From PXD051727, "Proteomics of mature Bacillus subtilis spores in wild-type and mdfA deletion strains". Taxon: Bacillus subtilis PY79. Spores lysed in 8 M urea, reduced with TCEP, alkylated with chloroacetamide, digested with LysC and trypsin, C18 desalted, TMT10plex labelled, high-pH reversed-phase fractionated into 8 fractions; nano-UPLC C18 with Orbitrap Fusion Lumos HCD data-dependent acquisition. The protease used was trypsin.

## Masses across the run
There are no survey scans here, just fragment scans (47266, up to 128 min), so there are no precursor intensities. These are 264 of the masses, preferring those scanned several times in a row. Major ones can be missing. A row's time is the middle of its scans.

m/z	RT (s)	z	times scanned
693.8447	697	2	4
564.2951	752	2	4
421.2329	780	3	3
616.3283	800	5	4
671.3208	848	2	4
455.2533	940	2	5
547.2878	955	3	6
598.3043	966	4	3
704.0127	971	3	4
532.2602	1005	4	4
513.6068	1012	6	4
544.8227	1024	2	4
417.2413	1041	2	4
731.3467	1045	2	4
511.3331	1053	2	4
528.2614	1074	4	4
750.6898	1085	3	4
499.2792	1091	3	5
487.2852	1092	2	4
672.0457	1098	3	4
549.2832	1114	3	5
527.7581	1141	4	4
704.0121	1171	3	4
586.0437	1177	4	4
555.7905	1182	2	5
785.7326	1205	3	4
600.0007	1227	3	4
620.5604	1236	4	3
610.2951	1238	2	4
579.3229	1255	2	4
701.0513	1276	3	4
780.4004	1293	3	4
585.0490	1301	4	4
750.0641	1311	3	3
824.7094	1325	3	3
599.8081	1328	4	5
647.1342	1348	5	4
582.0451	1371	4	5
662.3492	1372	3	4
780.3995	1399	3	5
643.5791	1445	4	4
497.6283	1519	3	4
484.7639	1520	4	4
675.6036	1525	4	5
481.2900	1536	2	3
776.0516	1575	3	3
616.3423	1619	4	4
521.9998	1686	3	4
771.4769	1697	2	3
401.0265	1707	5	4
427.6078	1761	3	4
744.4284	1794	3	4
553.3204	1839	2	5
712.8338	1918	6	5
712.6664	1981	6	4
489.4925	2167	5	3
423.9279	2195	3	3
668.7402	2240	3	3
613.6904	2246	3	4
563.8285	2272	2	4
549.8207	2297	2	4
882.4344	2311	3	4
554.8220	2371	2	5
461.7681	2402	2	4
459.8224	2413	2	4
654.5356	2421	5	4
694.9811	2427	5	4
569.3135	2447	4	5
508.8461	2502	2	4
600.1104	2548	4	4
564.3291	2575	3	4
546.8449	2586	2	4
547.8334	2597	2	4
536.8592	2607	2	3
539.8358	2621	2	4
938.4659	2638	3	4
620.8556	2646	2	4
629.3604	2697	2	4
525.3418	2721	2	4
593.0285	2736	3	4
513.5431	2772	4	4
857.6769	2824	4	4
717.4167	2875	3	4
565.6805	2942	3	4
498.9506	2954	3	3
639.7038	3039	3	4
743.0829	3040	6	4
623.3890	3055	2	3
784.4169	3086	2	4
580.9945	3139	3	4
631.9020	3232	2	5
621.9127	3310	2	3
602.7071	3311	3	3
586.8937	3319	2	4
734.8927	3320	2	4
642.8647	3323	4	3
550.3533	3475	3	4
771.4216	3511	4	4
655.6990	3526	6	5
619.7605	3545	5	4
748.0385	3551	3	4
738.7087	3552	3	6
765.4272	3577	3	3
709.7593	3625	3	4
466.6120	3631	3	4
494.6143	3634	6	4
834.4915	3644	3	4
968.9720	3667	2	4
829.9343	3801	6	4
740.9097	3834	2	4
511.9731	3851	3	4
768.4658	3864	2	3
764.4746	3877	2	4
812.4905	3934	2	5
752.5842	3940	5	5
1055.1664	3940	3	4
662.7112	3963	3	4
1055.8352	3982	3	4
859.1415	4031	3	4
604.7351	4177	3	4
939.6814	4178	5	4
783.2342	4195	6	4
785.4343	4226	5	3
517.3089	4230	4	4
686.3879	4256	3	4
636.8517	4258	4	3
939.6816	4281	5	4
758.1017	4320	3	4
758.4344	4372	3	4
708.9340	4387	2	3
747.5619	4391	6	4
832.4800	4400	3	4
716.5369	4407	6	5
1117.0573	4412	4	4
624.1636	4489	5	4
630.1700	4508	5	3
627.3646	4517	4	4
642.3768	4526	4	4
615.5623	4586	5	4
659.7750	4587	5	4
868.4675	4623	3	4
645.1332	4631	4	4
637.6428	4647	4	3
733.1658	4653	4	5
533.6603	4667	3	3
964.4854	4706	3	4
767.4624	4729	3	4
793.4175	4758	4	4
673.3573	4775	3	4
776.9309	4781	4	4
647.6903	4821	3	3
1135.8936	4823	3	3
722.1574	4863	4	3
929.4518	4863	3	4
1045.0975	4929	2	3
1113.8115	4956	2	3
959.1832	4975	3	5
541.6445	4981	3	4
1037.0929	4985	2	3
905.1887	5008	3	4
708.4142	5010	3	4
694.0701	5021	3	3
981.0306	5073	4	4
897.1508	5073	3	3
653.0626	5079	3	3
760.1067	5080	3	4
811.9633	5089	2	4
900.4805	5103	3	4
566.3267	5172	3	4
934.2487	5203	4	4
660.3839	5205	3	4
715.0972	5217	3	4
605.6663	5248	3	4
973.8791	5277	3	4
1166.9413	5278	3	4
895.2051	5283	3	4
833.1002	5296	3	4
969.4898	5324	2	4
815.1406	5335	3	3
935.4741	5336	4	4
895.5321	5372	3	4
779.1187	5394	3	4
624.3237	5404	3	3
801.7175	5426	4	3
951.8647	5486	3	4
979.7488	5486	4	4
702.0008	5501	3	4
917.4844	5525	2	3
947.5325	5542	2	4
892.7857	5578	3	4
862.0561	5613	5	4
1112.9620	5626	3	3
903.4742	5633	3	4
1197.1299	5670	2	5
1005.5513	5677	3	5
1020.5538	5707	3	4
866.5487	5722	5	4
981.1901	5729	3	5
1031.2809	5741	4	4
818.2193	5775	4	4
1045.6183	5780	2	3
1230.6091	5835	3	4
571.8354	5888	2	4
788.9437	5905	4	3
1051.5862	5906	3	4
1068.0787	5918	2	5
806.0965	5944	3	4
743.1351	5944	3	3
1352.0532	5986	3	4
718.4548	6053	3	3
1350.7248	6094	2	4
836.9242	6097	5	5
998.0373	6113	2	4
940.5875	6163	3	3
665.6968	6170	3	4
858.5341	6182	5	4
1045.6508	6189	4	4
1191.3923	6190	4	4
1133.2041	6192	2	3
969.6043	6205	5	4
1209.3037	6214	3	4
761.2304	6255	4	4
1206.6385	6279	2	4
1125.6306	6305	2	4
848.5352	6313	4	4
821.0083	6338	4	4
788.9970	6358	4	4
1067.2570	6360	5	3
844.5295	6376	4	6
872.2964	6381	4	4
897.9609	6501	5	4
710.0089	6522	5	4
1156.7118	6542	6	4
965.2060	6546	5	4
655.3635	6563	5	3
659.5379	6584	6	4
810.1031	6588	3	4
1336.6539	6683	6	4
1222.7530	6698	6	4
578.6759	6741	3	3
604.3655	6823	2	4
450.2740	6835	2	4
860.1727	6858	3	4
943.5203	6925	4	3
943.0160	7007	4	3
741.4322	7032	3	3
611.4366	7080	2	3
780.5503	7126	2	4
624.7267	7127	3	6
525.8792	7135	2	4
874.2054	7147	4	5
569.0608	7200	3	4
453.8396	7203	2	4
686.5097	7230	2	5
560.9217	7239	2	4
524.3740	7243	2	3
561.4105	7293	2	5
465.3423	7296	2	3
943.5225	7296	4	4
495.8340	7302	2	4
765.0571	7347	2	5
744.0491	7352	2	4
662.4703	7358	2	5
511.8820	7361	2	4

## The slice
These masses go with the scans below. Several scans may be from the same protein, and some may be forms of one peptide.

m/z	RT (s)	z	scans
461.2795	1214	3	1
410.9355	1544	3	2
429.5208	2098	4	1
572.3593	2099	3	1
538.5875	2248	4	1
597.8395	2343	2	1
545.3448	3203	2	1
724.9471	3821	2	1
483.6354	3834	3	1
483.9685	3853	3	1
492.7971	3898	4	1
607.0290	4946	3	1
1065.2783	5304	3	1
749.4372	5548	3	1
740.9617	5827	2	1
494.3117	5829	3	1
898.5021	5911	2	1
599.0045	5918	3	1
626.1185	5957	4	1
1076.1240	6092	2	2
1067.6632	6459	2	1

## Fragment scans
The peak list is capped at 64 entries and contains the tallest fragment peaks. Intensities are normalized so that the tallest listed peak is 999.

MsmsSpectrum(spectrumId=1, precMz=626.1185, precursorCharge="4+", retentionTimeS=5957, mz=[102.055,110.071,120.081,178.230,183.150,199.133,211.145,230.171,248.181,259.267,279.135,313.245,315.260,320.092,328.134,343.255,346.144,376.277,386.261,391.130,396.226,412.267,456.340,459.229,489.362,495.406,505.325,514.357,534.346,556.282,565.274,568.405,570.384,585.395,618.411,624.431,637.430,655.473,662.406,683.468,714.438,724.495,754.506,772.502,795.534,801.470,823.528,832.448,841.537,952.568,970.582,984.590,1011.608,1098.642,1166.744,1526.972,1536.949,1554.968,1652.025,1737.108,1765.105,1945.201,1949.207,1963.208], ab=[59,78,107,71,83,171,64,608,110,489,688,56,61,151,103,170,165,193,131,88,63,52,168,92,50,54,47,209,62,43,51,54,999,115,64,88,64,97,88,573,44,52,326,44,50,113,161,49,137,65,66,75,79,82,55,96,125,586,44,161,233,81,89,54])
Peak assignments:
ion	m/z
y2	279.135
b1	343.255
b2	456.340
b3	570.384
b4	683.468
b5	754.506
b6	841.537
b7	970.582
b9	1098.642
b11	1554.968
b12	1652.025
b13	1765.105
b15	1963.208
b6-H2O	823.528
b7-H2O	952.568
b11-H2O	1536.949
b15-H2O	1945.201
a1	315.260
a4	655.473
a11	1526.972
a13	1737.108
int. PL-CO	183.150
int. PL	211.145
int. PTM[Oxidation]-H2O	328.134
int. PTM[Oxidation]	346.144
int. LPTM[Oxidation]	459.229
int. GVK[TMT6plex]	514.357
int. PLPTM[Oxidation]	556.282
int. K[TMT6plex]PL	568.405
int. AGVK[TMT6plex]	585.395
imm. E	102.055
whole tag	230.171
Ranking: {"[TMT6plex]-ILNIASEAGVK[TMT6plex]PLPTM[Oxidation]IPY": 0.98}
From: Uncharacterized oxidoreductase YvrD (yvrD, O34782)

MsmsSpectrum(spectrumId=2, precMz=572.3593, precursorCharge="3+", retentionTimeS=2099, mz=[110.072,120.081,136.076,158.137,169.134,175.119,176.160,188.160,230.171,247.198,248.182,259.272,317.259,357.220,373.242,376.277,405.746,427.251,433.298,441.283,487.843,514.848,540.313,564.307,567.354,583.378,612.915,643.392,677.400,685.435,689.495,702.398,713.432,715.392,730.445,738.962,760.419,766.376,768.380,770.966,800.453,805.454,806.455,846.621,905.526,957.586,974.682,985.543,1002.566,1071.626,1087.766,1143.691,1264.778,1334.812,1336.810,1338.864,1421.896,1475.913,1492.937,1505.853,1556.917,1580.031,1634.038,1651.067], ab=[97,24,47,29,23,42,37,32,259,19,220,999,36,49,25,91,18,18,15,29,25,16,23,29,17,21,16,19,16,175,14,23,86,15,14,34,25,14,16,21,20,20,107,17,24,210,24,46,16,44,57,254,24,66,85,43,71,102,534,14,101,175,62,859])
Peak assignments:
ion	m/z
y1	376.277
y3	846.621
y4	974.682
y4++	487.843
y5	1087.766
y6++	612.915
y7	1338.864
b2-CH4SO	427.251
b3-CH4SO	564.307
b4-CH4SO	677.400
b5-CH4SO	805.454
imm. H	110.072
whole tag	230.171
Ranking: {"[TMT6plex]-M[Oxidation]NHLQLK[TMT6plex]K[TMT6plex]": 0.90}
From: Probable nicotinate-nucleotide pyrophosphorylase [carboxylating] (nadC, P39666)

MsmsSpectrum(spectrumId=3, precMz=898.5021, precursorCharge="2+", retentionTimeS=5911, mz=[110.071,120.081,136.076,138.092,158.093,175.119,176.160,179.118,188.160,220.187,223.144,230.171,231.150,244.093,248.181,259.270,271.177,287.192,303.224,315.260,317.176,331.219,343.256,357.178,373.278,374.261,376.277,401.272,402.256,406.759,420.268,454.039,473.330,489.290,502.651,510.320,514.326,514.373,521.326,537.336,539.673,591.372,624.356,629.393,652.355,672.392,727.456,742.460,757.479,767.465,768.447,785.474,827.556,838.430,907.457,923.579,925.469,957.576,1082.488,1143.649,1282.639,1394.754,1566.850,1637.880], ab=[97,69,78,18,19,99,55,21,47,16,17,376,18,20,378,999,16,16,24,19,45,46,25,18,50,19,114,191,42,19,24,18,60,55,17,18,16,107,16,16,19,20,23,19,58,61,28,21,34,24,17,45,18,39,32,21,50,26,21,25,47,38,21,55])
Peak assignments:
ion	m/z
y1	175.119
y4	514.373
y5	629.393
y8	957.576
y9	1143.649
b1	331.219
b2	402.256
b3	489.290
b4	652.355
b5	838.430
b6	925.469
y1-NH3	158.093
y2-NH3	271.177
b6-H2O	907.457
a1	303.224
a2	374.261
a4	624.356
imm. Y	136.076
whole tag	230.171
Ranking: {"[TMT6plex]-TASYWSLQDILLR at M+1": 0.99}
From: Asparagine synthetase [glutamine-hydrolyzing] 2 (asnH, P42113)

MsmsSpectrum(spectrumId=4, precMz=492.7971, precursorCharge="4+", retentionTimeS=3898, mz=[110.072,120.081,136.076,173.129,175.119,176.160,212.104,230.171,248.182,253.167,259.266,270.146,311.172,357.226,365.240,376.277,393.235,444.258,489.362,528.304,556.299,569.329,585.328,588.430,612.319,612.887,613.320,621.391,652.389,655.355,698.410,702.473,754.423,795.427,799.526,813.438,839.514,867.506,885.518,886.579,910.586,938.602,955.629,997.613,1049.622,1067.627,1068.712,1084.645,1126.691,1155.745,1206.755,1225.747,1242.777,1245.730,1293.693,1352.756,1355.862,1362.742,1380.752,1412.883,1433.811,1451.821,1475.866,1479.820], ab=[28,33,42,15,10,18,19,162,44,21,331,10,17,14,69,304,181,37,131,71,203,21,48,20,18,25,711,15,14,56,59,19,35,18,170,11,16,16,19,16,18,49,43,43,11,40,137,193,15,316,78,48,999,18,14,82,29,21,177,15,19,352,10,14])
Peak assignments:
ion	m/z
y1	376.277
y2	489.362
y3	588.430
y4	702.473
y5	799.526
y6	955.629
y7	1068.712
y8	1155.745
y9	1242.777
y10	1355.862
y11	1412.883
b1	393.235
b2	556.299
b3	613.320
b5	813.438
b8++	585.328
b10	1380.752
b11	1479.820
y6-NH3	938.602
y9-NH3	1225.747
y9-H2O++	612.887
b5-H2O	795.427
b10-H2O	1362.742
a1	365.240
a2	528.304
a10	1352.756
a11	1451.821
int. PN	212.104
int. PNV	311.172
int. SIR	357.226
int. SSIR	444.258
imm. Y	136.076
whole tag	230.171
Ranking: {"[TMT6plex]-YYGISSIRPNVIK[TMT6plex]": 0.99}
From: Uncharacterized oxidoreductase YqkF (yqkF, P54569)

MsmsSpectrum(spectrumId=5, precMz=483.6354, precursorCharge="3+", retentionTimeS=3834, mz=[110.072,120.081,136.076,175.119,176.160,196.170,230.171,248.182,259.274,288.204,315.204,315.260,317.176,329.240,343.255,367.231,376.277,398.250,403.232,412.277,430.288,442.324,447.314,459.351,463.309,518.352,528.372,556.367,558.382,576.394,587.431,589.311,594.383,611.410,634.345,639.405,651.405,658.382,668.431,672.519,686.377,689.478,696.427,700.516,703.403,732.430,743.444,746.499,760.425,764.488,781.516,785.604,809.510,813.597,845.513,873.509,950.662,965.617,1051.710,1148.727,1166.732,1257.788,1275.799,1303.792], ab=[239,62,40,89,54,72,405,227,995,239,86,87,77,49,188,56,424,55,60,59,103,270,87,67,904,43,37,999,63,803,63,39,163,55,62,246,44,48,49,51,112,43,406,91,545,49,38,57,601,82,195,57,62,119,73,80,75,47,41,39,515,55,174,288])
Peak assignments:
ion	m/z
y1	376.277
y2	463.309
y3	576.394
y4	689.478
y5	746.499
b1	343.255
b2	442.324
b3	556.367
b4	703.403
b5	760.425
b6	873.509
y3-H2O	558.382
b4-CH4SO	639.405
b4-NH3	686.377
b5-CH4SO	696.427
b6-CH4SO	809.510
a1	315.260
a3	528.372
a5	732.430
a6	845.513
whole tag	230.171
Ranking: {"[TMT6plex]-LVNM[Oxidation]GLLSK[TMT6plex]": 0.99}
From: Asparagine synthetase [glutamine-hydrolyzing] 2 (asnH, P42113)

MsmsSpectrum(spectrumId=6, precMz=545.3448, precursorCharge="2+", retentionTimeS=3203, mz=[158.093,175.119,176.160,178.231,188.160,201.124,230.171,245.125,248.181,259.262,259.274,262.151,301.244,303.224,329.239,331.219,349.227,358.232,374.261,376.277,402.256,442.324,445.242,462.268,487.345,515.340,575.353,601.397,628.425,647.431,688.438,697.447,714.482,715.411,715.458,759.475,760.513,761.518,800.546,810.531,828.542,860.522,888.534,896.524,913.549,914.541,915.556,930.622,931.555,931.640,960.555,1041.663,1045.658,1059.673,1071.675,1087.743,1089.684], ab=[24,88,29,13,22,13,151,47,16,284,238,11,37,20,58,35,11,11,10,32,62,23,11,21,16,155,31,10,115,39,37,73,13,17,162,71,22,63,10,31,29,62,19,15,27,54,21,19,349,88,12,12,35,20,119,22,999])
Peak assignments:
ion	m/z
y1	175.119
y2	262.151
y4	462.268
y5	575.353
y6	688.438
y7	759.475
b1	331.219
b2	402.256
b3	515.340
b4	628.425
b5	715.458
b6	828.542
y1-NH3	158.093
y2-NH3	245.125
y4-NH3	445.242
b5-H2O	697.447
b6-H2O	810.531
a1	303.224
a2	374.261
a3	487.345
a6	800.546
prec	1089.684
whole tag	230.171
Ranking: {"[TMT6plex]-TALISLSR": 0.99}
From: Uncharacterized oxidoreductase YvrD (yvrD, O34782)

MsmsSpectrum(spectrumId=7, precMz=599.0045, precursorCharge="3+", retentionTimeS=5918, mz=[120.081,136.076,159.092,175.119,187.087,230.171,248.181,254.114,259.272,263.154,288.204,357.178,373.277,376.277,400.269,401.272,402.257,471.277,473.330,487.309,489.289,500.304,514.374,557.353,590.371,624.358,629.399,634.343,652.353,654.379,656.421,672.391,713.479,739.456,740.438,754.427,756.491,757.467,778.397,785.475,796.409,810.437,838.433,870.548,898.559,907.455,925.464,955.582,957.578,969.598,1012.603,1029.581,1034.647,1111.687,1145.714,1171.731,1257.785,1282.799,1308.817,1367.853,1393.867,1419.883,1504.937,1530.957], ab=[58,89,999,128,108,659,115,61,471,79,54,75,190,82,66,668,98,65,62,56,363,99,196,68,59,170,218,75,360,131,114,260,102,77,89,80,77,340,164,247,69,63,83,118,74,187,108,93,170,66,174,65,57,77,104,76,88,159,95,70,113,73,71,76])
Peak assignments:
ion	m/z
y1	175.119
y2	288.204
y4	514.374
y5	629.399
y6	757.467
y7	870.548
y8	957.578
b2	402.257
b3	489.289
b4	652.353
b5	838.433
b6	925.464
y6-H2O	739.456
y6-NH3	740.438
b3-H2O	471.277
b4-H2O	634.343
b6-H2O	907.455
a4	624.358
a5	810.437
int. LQD	357.178
imm. Y	136.076
imm. W	159.092
whole tag	230.171
Ranking: {"[TMT6plex]-TASYWSLQDILLR": 0.99}
From: Asparagine synthetase [glutamine-hydrolyzing] 2 (asnH, P42113)

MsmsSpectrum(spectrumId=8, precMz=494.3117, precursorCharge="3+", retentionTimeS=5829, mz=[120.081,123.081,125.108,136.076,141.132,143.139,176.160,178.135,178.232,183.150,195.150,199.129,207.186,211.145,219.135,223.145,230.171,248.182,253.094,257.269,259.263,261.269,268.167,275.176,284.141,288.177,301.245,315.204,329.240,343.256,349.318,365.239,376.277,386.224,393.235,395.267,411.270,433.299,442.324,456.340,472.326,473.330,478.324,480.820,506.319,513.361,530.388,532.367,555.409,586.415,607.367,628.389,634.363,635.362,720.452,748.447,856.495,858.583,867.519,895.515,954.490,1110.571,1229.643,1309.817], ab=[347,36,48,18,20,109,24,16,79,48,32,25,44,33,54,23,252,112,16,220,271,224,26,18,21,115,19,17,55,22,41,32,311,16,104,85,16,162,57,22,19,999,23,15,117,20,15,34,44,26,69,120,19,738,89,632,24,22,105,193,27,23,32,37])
Peak assignments:
ion	m/z
y1	376.277
y2	473.330
y3	586.415
b1	393.235
b2	506.319
b3	635.362
b4	748.447
b5	895.515
a1	365.239
a2	478.324
a3	607.367
a4	720.452
a5	867.519
int. LP-CO	183.150
int. LP	211.145
imm. F	120.081
imm. Y	136.076
whole tag	230.171
Ranking: {"[TMT6plex]-YLELFLPK[TMT6plex]": 0.99}
From: Glutathione/L-cysteine transport system ATP-binding/permease protein CydC (cydC, P94366)

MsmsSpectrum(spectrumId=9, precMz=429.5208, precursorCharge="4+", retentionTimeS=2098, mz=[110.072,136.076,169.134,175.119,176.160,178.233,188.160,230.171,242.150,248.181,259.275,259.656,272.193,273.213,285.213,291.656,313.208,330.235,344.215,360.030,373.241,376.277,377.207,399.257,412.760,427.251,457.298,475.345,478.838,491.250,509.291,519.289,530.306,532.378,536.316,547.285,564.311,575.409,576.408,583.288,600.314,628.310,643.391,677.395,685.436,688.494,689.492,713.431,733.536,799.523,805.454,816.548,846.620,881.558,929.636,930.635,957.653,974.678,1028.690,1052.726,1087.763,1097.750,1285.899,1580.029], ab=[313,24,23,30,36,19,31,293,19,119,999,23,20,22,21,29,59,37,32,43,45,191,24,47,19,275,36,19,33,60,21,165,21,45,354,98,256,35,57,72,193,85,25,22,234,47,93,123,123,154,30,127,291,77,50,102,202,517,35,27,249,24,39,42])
Same neutral mass as scan 2, at another charge and at about the same time. Recurring here: that scan's y1, y3, y4 and y5.
Peak assignments:
ion	m/z
y1	376.277
y2	733.536
y3	846.620
y4	974.678
y5	1087.763
b1	377.207
b2	491.250
b3	628.310
y4-NH3	957.653
b2-CH4SO	427.251
b3-CH4SO	564.311
b4-CH4SO	677.395
b5-CH4SO	805.454
a3	600.314
imm. H	110.072
whole tag	230.171
Ranking: {"[TMT6plex]-M[Oxidation]NHLQLK[TMT6plex]K[TMT6plex]": 0.99}
From: Probable nicotinate-nucleotide pyrophosphorylase [carboxylating] (nadC, P39666)

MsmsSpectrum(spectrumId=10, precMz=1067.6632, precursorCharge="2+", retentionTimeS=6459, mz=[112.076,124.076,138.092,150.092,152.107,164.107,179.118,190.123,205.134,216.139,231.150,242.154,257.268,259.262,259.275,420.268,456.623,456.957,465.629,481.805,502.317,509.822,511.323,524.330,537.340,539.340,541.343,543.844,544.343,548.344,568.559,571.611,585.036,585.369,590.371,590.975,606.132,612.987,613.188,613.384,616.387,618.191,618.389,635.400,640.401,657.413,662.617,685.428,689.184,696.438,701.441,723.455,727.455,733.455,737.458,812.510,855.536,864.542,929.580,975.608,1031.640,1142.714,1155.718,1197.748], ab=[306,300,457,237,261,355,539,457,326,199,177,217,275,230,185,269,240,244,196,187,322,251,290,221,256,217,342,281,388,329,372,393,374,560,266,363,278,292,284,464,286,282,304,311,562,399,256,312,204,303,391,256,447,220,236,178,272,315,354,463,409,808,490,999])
Peak assignments: none made
Ranking: no reliable match

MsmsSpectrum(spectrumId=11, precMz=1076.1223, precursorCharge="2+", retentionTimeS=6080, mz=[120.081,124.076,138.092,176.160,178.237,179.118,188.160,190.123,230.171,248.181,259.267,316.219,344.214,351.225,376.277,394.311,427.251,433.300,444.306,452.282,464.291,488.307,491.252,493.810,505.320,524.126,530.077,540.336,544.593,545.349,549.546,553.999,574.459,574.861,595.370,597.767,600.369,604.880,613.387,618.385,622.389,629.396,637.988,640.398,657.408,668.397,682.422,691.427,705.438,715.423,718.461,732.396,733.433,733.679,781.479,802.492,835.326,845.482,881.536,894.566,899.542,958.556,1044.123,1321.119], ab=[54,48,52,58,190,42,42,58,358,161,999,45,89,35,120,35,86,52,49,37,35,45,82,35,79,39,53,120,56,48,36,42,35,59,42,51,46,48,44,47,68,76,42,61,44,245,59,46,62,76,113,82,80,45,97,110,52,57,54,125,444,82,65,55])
Peak assignments:
ion	m/z
y1	376.277
y2	505.320
y4	705.438
y5	802.492
y6	899.542
b1	344.214
b2	491.252
b4	732.396
b5	845.482
b6	958.556
y6-H2O	881.536
b2-CH4SO	427.251
b3-CH4SO	540.336
b4-CH4SO	668.397
b5-CH4SO	781.479
b6-CH4SO	894.566
a1	316.219
prec-CH4SO++	1044.123
imm. F	120.081
whole tag	230.171
Ranking: {"[TMT6plex]-NM[Oxidation]LQIIFFPPSIEK[TMT6plex]": 0.99}
From: Uncharacterized protein YhzB (yhzB, O31588)

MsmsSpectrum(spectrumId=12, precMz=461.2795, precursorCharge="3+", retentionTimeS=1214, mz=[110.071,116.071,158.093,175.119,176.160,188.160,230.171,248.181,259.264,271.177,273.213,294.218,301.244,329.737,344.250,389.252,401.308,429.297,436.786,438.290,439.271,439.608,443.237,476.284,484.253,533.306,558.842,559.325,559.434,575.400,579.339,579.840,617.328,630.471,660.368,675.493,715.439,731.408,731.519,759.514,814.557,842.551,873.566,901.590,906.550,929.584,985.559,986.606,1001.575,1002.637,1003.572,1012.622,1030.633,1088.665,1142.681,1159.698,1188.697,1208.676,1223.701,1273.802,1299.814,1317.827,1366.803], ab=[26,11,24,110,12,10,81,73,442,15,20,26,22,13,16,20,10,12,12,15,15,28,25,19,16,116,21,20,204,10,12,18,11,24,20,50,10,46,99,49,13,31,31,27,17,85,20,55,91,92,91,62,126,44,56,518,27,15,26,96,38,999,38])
Peak assignments:
ion	m/z
y1	175.119
y3	389.252
y4	476.284
b1++	294.218
b2++	329.737
b3	759.514
b4	906.550
y1-NH3	158.093
y2-NH3	271.177
y5-CH4SO	559.325
y6-CH4SO	660.368
y7-CH4SO	731.408
b4-CH4SO	842.551
b5-CH4SO	929.584
b6-CH4SO	1030.633
a1	559.434
a2	630.471
a3	731.519
whole tag	230.171
Ranking: {"[TMT6plex]-K[TMT6plex]ATM[Oxidation]STLR": 0.90}
From: Glutathione/L-cysteine transport system ATP-binding/permease protein CydC (cydC, P94366)

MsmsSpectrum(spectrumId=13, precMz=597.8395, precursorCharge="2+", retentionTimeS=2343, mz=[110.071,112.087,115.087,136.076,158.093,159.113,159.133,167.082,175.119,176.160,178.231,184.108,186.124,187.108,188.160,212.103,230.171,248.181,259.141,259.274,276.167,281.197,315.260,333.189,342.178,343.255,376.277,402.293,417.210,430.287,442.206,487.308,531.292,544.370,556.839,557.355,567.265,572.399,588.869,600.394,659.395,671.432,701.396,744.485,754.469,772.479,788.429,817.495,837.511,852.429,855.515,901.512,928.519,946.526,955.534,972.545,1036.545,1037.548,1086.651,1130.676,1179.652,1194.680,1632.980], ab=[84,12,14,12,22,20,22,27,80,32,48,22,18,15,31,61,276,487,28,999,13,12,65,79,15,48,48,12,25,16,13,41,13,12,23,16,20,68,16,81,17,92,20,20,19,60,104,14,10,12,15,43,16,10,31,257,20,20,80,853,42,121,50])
Peak assignments:
ion	m/z
y1	175.119
y2	276.167
y8	852.429
b1	343.255
b2	430.287
b3	487.308
b4	600.394
b5	671.432
b6	772.479
y1-NH3	158.093
y2-NH3	259.141
y5-CH4SO	531.292
y7-CH4SO	701.396
y8-CH4SO	788.429
b6-H2O	754.469
b7-CH4SO	855.515
b7-H2O	901.512
a1	315.260
a2	402.293
a4	572.399
a6	744.485
prec	1194.680
imm. R-NH3	112.087
whole tag	230.171
Ranking: {"[TMT6plex]-LSGIATM[Oxidation]TR": 0.90}
From: Probable nicotinate-nucleotide pyrophosphorylase [carboxylating] (nadC, P39666)

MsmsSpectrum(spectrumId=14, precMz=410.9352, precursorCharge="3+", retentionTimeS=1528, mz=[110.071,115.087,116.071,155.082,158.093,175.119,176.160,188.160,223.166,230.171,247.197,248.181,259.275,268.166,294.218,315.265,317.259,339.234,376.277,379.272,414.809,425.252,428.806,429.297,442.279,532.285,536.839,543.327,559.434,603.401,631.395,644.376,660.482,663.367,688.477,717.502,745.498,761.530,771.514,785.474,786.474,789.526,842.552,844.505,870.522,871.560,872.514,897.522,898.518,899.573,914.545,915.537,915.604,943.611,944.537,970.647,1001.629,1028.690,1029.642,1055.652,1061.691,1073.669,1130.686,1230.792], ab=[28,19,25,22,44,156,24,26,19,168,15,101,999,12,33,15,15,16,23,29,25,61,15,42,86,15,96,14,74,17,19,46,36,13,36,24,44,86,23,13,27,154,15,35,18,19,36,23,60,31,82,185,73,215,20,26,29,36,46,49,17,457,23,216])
Peak assignments:
ion	m/z
y1	175.119
y4	442.279
y5	543.327
y6	644.376
b1++	294.218
b2	688.477
b3	789.526
y1-NH3	158.093
y4-NH3	425.252
b3-H2O	771.514
a1	559.434
a2	660.482
a3	761.530
prec	1230.792
int. PGL	268.166
whole tag	230.171
Ranking: {"[TMT6plex]-K[TMT6plex]TTPGLR": 0.99}
From: Probable nicotinate-nucleotide pyrophosphorylase [carboxylating] (nadC, P39666)

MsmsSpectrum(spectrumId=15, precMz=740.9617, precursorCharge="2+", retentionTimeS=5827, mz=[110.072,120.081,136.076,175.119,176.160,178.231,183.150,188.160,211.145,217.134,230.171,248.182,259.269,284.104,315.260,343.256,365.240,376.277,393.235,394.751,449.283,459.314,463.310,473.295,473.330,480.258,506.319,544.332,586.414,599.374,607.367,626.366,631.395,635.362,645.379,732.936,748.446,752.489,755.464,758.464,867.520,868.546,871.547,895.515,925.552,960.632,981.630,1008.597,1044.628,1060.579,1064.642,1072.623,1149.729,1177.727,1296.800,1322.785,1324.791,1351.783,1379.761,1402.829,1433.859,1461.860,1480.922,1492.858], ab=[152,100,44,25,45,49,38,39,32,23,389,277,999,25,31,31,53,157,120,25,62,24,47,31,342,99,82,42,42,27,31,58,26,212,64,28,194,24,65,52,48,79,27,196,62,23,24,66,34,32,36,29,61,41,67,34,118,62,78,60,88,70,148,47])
The same neutral mass as scan 8, at another charge and at about the same time. Shared peaks include scan 8's b1, b2, b3, b4, b5, y1, y2 and y3.
Peak assignments:
ion	m/z
y1	376.277
y2	473.330
y3	586.414
b1	393.235
b2	506.319
b3	635.362
b4	748.446
b5	895.515
b6	1008.597
a1	365.240
a3	607.367
a5	867.520
prec	1480.922
imm. F	120.081
imm. Y	136.076
whole tag	230.171
Ranking: {"[TMT6plex]-YLELFLPK[TMT6plex]": 0.99}
From: Glutathione/L-cysteine transport system ATP-binding/permease protein CydC (cydC, P94366)

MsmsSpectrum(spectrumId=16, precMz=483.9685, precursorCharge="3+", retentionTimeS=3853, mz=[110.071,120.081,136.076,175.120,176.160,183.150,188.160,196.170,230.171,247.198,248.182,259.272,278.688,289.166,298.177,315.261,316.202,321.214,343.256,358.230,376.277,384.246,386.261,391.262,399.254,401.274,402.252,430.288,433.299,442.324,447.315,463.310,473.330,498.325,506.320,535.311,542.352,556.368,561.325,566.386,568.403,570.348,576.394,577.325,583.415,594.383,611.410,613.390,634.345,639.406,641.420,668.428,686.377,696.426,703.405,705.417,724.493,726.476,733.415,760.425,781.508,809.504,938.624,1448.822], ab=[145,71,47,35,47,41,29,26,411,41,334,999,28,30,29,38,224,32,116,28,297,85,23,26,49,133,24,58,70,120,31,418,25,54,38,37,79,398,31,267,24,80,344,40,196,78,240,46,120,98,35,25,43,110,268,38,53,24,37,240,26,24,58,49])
Peak assignments:
ion	m/z
y1	376.277
y2	463.310
y3	576.394
b1	343.256
b2	442.324
b3	556.368
b4	703.405
b5	760.425
b4-CH4SO	639.406
b4-NH3	686.377
b5-CH4SO	696.426
a1	315.261
whole tag	230.171
Ranking: {"[TMT6plex]-LVNM[Oxidation]GLLSK[TMT6plex] at M+1": 0.99}
From: Asparagine synthetase [glutamine-hydrolyzing] 2 (asnH, P42113)

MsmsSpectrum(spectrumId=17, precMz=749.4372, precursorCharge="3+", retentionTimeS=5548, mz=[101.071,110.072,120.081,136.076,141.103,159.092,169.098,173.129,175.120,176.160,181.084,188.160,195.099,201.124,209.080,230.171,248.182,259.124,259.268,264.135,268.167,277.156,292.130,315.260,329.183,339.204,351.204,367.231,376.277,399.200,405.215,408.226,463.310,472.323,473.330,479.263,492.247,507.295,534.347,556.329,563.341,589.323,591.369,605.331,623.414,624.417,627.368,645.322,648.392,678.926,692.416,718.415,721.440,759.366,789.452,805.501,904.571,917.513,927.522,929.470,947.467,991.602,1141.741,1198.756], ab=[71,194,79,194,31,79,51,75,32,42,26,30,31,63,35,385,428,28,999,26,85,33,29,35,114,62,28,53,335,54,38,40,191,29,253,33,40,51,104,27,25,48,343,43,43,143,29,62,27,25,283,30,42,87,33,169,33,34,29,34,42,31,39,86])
Peak assignments:
ion	m/z
y1	376.277
y2	463.310
y3	534.347
y4	591.369
y5	692.416
y6	805.501
y7	904.571
y8	991.602
b2	201.124
b3	329.183
b4	492.247
b5	605.331
b6	718.415
b7	789.452
b8	917.513
a2	173.129
int. PAV	268.167
int. PAVA	339.204
int. LQY	405.215
imm. Q	101.071
imm. Y	136.076
whole tag	230.171
Ranking: {"SLQYLLAQPAVASVITGASK[TMT6plex]": 0.99}
From: Uncharacterized oxidoreductase YqkF (yqkF, P54569)

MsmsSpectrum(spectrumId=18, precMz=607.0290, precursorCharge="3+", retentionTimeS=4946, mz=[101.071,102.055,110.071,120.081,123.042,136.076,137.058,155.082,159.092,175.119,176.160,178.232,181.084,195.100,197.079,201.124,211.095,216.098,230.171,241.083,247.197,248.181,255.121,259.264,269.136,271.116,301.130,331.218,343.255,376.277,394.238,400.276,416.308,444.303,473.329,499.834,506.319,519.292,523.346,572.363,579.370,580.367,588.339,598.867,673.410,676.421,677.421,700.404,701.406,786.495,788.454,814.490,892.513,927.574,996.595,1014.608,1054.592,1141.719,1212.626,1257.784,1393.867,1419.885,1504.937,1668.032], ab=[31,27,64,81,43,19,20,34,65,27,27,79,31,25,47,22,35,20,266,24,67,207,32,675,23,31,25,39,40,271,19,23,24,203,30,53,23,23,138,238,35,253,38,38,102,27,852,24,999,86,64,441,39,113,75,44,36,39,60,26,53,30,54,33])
Peak assignments:
ion	m/z
y1	376.277
y2	523.346
y3	580.367
y4	677.421
y6	892.513
b1	331.218
b2	444.303
b3	572.363
b4	701.406
b5	814.490
b6	927.574
b7	1014.608
y2-NH3	506.319
y5-NH3	788.454
b7-H2O	996.595
a2	416.308
a4	673.410
a5	786.495
int. PG	155.082
int. LS	201.124
int. SQ	216.098
imm. Q	101.071
imm. E	102.055
imm. F	120.081
whole tag	230.171
Ranking: {"[TMT6plex]-TIQEILSQPGFK[TMT6plex]": 0.99}
From: Glutathione/L-cysteine transport system ATP-binding/permease protein CydC (cydC, P94366)

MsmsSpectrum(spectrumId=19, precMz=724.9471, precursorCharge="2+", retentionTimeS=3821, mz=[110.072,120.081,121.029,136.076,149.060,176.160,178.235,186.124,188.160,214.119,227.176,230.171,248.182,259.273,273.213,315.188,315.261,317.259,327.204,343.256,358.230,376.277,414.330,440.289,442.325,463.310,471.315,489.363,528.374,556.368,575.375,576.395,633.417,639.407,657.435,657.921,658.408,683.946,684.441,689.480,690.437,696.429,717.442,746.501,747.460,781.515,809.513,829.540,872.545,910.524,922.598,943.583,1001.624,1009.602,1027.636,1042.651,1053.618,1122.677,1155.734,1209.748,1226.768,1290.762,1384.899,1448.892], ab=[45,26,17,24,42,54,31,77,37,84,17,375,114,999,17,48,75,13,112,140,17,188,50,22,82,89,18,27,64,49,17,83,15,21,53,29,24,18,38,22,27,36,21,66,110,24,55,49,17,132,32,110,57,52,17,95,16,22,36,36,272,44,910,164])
Same neutral mass as scan 5, at another charge and at about the same time. Recurring here: scan 5's b1, b2, b3, y1, y2, y3, y4 and y5.
Peak assignments:
ion	m/z
y1	376.277
y2	463.310
y3	576.395
y4	689.480
y5	746.501
b1	343.256
b2	442.325
b3	556.368
y6-CH4SO	829.540
y7-CH4SO	943.583
y8-CH4SO	1042.651
b4-CH4SO	639.407
b5-CH4SO	696.429
b6-CH4SO	809.513
b7-CH4SO	922.598
a1	315.261
a2	414.330
a3	528.374
prec	1448.892
whole tag	230.171
Ranking: {"[TMT6plex]-LVNM[Oxidation]GLLSK[TMT6plex]": 0.99}
From: Asparagine synthetase [glutamine-hydrolyzing] 2 (asnH, P42113)

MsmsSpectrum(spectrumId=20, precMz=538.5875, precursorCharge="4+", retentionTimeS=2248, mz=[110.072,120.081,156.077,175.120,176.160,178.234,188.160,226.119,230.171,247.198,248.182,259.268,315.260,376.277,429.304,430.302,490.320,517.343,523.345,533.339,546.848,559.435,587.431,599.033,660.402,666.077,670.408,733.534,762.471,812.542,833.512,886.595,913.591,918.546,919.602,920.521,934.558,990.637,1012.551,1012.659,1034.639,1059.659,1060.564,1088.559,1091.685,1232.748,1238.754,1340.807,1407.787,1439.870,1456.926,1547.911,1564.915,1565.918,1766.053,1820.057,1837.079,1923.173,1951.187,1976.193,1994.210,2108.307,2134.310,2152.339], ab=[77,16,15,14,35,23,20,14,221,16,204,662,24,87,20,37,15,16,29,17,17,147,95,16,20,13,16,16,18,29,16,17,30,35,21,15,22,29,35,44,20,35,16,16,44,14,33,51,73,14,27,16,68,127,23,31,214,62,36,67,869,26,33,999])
Peak assignments:
ion	m/z
y1	376.277
y2	733.534
y4	919.602
y5	990.637
y6	1091.685
y7	1238.754
y8++	670.408
y10	1564.915
b1	587.431
b3	812.542
b4	913.591
b7	1232.748
a1	559.435
imm. F	120.081
whole tag	230.171
y10 M+1	1565.918
Ranking: {"[TMT6plex]-K[TMT6plex]PQTFTAGEK[TMT6plex]K[TMT6plex]": 0.90}
From: Trifunctional nucleotide phosphoesterase protein YfkN (yfkN, O34313)

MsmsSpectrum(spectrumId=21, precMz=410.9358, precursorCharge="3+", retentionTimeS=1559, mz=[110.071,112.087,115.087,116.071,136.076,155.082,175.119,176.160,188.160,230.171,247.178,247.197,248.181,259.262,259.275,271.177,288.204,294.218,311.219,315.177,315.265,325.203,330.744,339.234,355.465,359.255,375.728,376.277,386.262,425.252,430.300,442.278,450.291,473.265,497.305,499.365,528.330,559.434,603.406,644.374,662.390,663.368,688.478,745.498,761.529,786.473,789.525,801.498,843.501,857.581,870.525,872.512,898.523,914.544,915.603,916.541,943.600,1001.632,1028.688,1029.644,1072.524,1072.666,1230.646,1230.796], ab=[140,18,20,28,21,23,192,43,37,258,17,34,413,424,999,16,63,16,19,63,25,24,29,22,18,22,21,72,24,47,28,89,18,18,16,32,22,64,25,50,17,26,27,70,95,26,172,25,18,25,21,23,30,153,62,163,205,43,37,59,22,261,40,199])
Same precursor as scan 14. Shared peaks include that scan's b1++, b2, b3, y1, y4 and y6.
Peak assignments:
ion	m/z
y1	175.119
y2	288.204
y4	442.278
y6	644.374
b1++	294.218
b2	688.478
b3	789.525
b5	943.600
y2-NH3	271.177
y4-NH3	425.252
b3-H2O++	386.262
a1	559.434
a3	761.529
a5	915.603
prec	1230.796
imm. R-NH3	112.087
whole tag	230.171
Ranking: {"[TMT6plex]-K[TMT6plex]TTPGLR": 0.99}
From: Probable nicotinate-nucleotide pyrophosphorylase [carboxylating] (nadC, P39666)

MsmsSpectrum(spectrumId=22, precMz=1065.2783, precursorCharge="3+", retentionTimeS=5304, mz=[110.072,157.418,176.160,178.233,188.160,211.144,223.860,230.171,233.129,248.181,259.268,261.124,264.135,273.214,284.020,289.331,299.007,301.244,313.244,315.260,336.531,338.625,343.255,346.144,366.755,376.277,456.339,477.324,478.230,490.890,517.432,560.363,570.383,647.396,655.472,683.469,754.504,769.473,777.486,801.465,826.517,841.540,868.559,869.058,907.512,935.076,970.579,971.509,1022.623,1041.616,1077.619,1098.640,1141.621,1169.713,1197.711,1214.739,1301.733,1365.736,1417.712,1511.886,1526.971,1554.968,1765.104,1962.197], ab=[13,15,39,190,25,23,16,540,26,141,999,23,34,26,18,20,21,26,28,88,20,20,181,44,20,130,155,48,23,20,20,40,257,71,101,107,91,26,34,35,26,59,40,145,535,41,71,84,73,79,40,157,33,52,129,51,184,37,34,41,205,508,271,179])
Compared with scan 1, this peptide measures about 692.37 Da heavier. Shared peaks include scan 1's b3, b4, b5, b6, b7, b9, b11 and b13. Moved by the same mass: that scan's y2 to 971.509 (y6 here).
Peak assignments:
ion	m/z
y1	376.277
y2	477.324
y6	971.509
b1	343.255
b2	456.339
b3	570.383
b4	683.469
b5	754.504
b6	841.540
b7	970.579
b8	1041.616
b9	1098.640
b10	1197.711
b11	1554.968
b12++	826.517
b13	1765.104
y3-CH4SO	560.363
y4-CH4SO	647.396
y6-CH4SO	907.512
y10-CH4SO	1365.736
b11-NH3++	769.473
a1	315.260
a4	655.472
a10	1169.713
a11	1526.971
int. PTM[Oxidation]	346.144
whole tag	230.171
Ranking: {"[TMT6plex]-ILNIASEAGVK[TMT6plex]PLPTM[Oxidation]IPYSM[Oxidation]TK[TMT6plex]": 0.99}
From: Uncharacterized oxidoreductase YvrD (yvrD, O34782)

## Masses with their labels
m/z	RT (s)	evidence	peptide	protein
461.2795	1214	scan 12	[TMT6plex]-K[TMT6plex]ATM[Oxidation]STLR	cydC
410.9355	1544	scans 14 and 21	[TMT6plex]-K[TMT6plex]TTPGLR	nadC
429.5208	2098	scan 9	[TMT6plex]-M[Oxidation]NHLQLK[TMT6plex]K[TMT6plex]	nadC
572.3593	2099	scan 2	[TMT6plex]-M[Oxidation]NHLQLK[TMT6plex]K[TMT6plex]	nadC
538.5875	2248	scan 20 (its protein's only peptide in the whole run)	[TMT6plex]-K[TMT6plex]PQTFTAGEK[TMT6plex]K[TMT6plex]	yfkN (rests on one peptide)
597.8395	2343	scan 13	[TMT6plex]-LSGIATM[Oxidation]TR	nadC
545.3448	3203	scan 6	[TMT6plex]-TALISLSR	yvrD
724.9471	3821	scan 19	[TMT6plex]-LVNM[Oxidation]GLLSK[TMT6plex]	asnH
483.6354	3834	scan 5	[TMT6plex]-LVNM[Oxidation]GLLSK[TMT6plex]	asnH
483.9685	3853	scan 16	[TMT6plex]-LVNM[Oxidation]GLLSK[TMT6plex] at M+1	asnH
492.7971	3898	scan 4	[TMT6plex]-YYGISSIRPNVIK[TMT6plex]	yqkF
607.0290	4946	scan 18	[TMT6plex]-TIQEILSQPGFK[TMT6plex]	cydC
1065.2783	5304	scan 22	[TMT6plex]-ILNIASEAGVK[TMT6plex]PLPTM[Oxidation]IPYSM[Oxidation]TK[TMT6plex]	yvrD
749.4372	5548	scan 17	SLQYLLAQPAVASVITGASK[TMT6plex]	yqkF
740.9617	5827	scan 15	[TMT6plex]-YLELFLPK[TMT6plex]	cydC
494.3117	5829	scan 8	[TMT6plex]-YLELFLPK[TMT6plex]	cydC
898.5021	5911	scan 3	[TMT6plex]-TASYWSLQDILLR at M+1	asnH
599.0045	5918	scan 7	[TMT6plex]-TASYWSLQDILLR	asnH
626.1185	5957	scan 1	[TMT6plex]-ILNIASEAGVK[TMT6plex]PLPTM[Oxidation]IPY	yvrD
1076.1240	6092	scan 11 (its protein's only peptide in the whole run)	[TMT6plex]-NM[Oxidation]LQIIFFPPSIEK[TMT6plex]	yhzB (rests on one peptide)
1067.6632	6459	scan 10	no label	-

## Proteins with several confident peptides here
- Scans 1, 6 and 22: 3 peptides of Uncharacterized oxidoreductase YvrD (yvrD, O34782). These scans cover residues 136-166 of its 263 residues.
- Scans 2, 9, 13, 14 and 21: 3 peptides of Probable nicotinate-nucleotide pyrophosphorylase [carboxylating] (nadC, P39666). These scans cover residues 1-8, 105-113 and 131-137 of its 289 residues.
- Scans 3, 5, 7, 16 and 19: 2 peptides of Asparagine synthetase [glutamine-hydrolyzing] 2 (asnH, P42113). These scans cover residues 224-236 and 599-607 of its 747 residues.
- Scans 4 and 17: 2 peptides of Uncharacterized oxidoreductase YqkF (yqkF, P54569). These scans cover residues 145-157 and 249-268 of its 306 residues.
- Scans 8, 12, 15 and 18: 3 peptides of Glutathione/L-cysteine transport system ATP-binding/permease protein CydC (cydC, P94366). These scans cover residues 126-133, 227-234 and 305-316 of its 567 residues.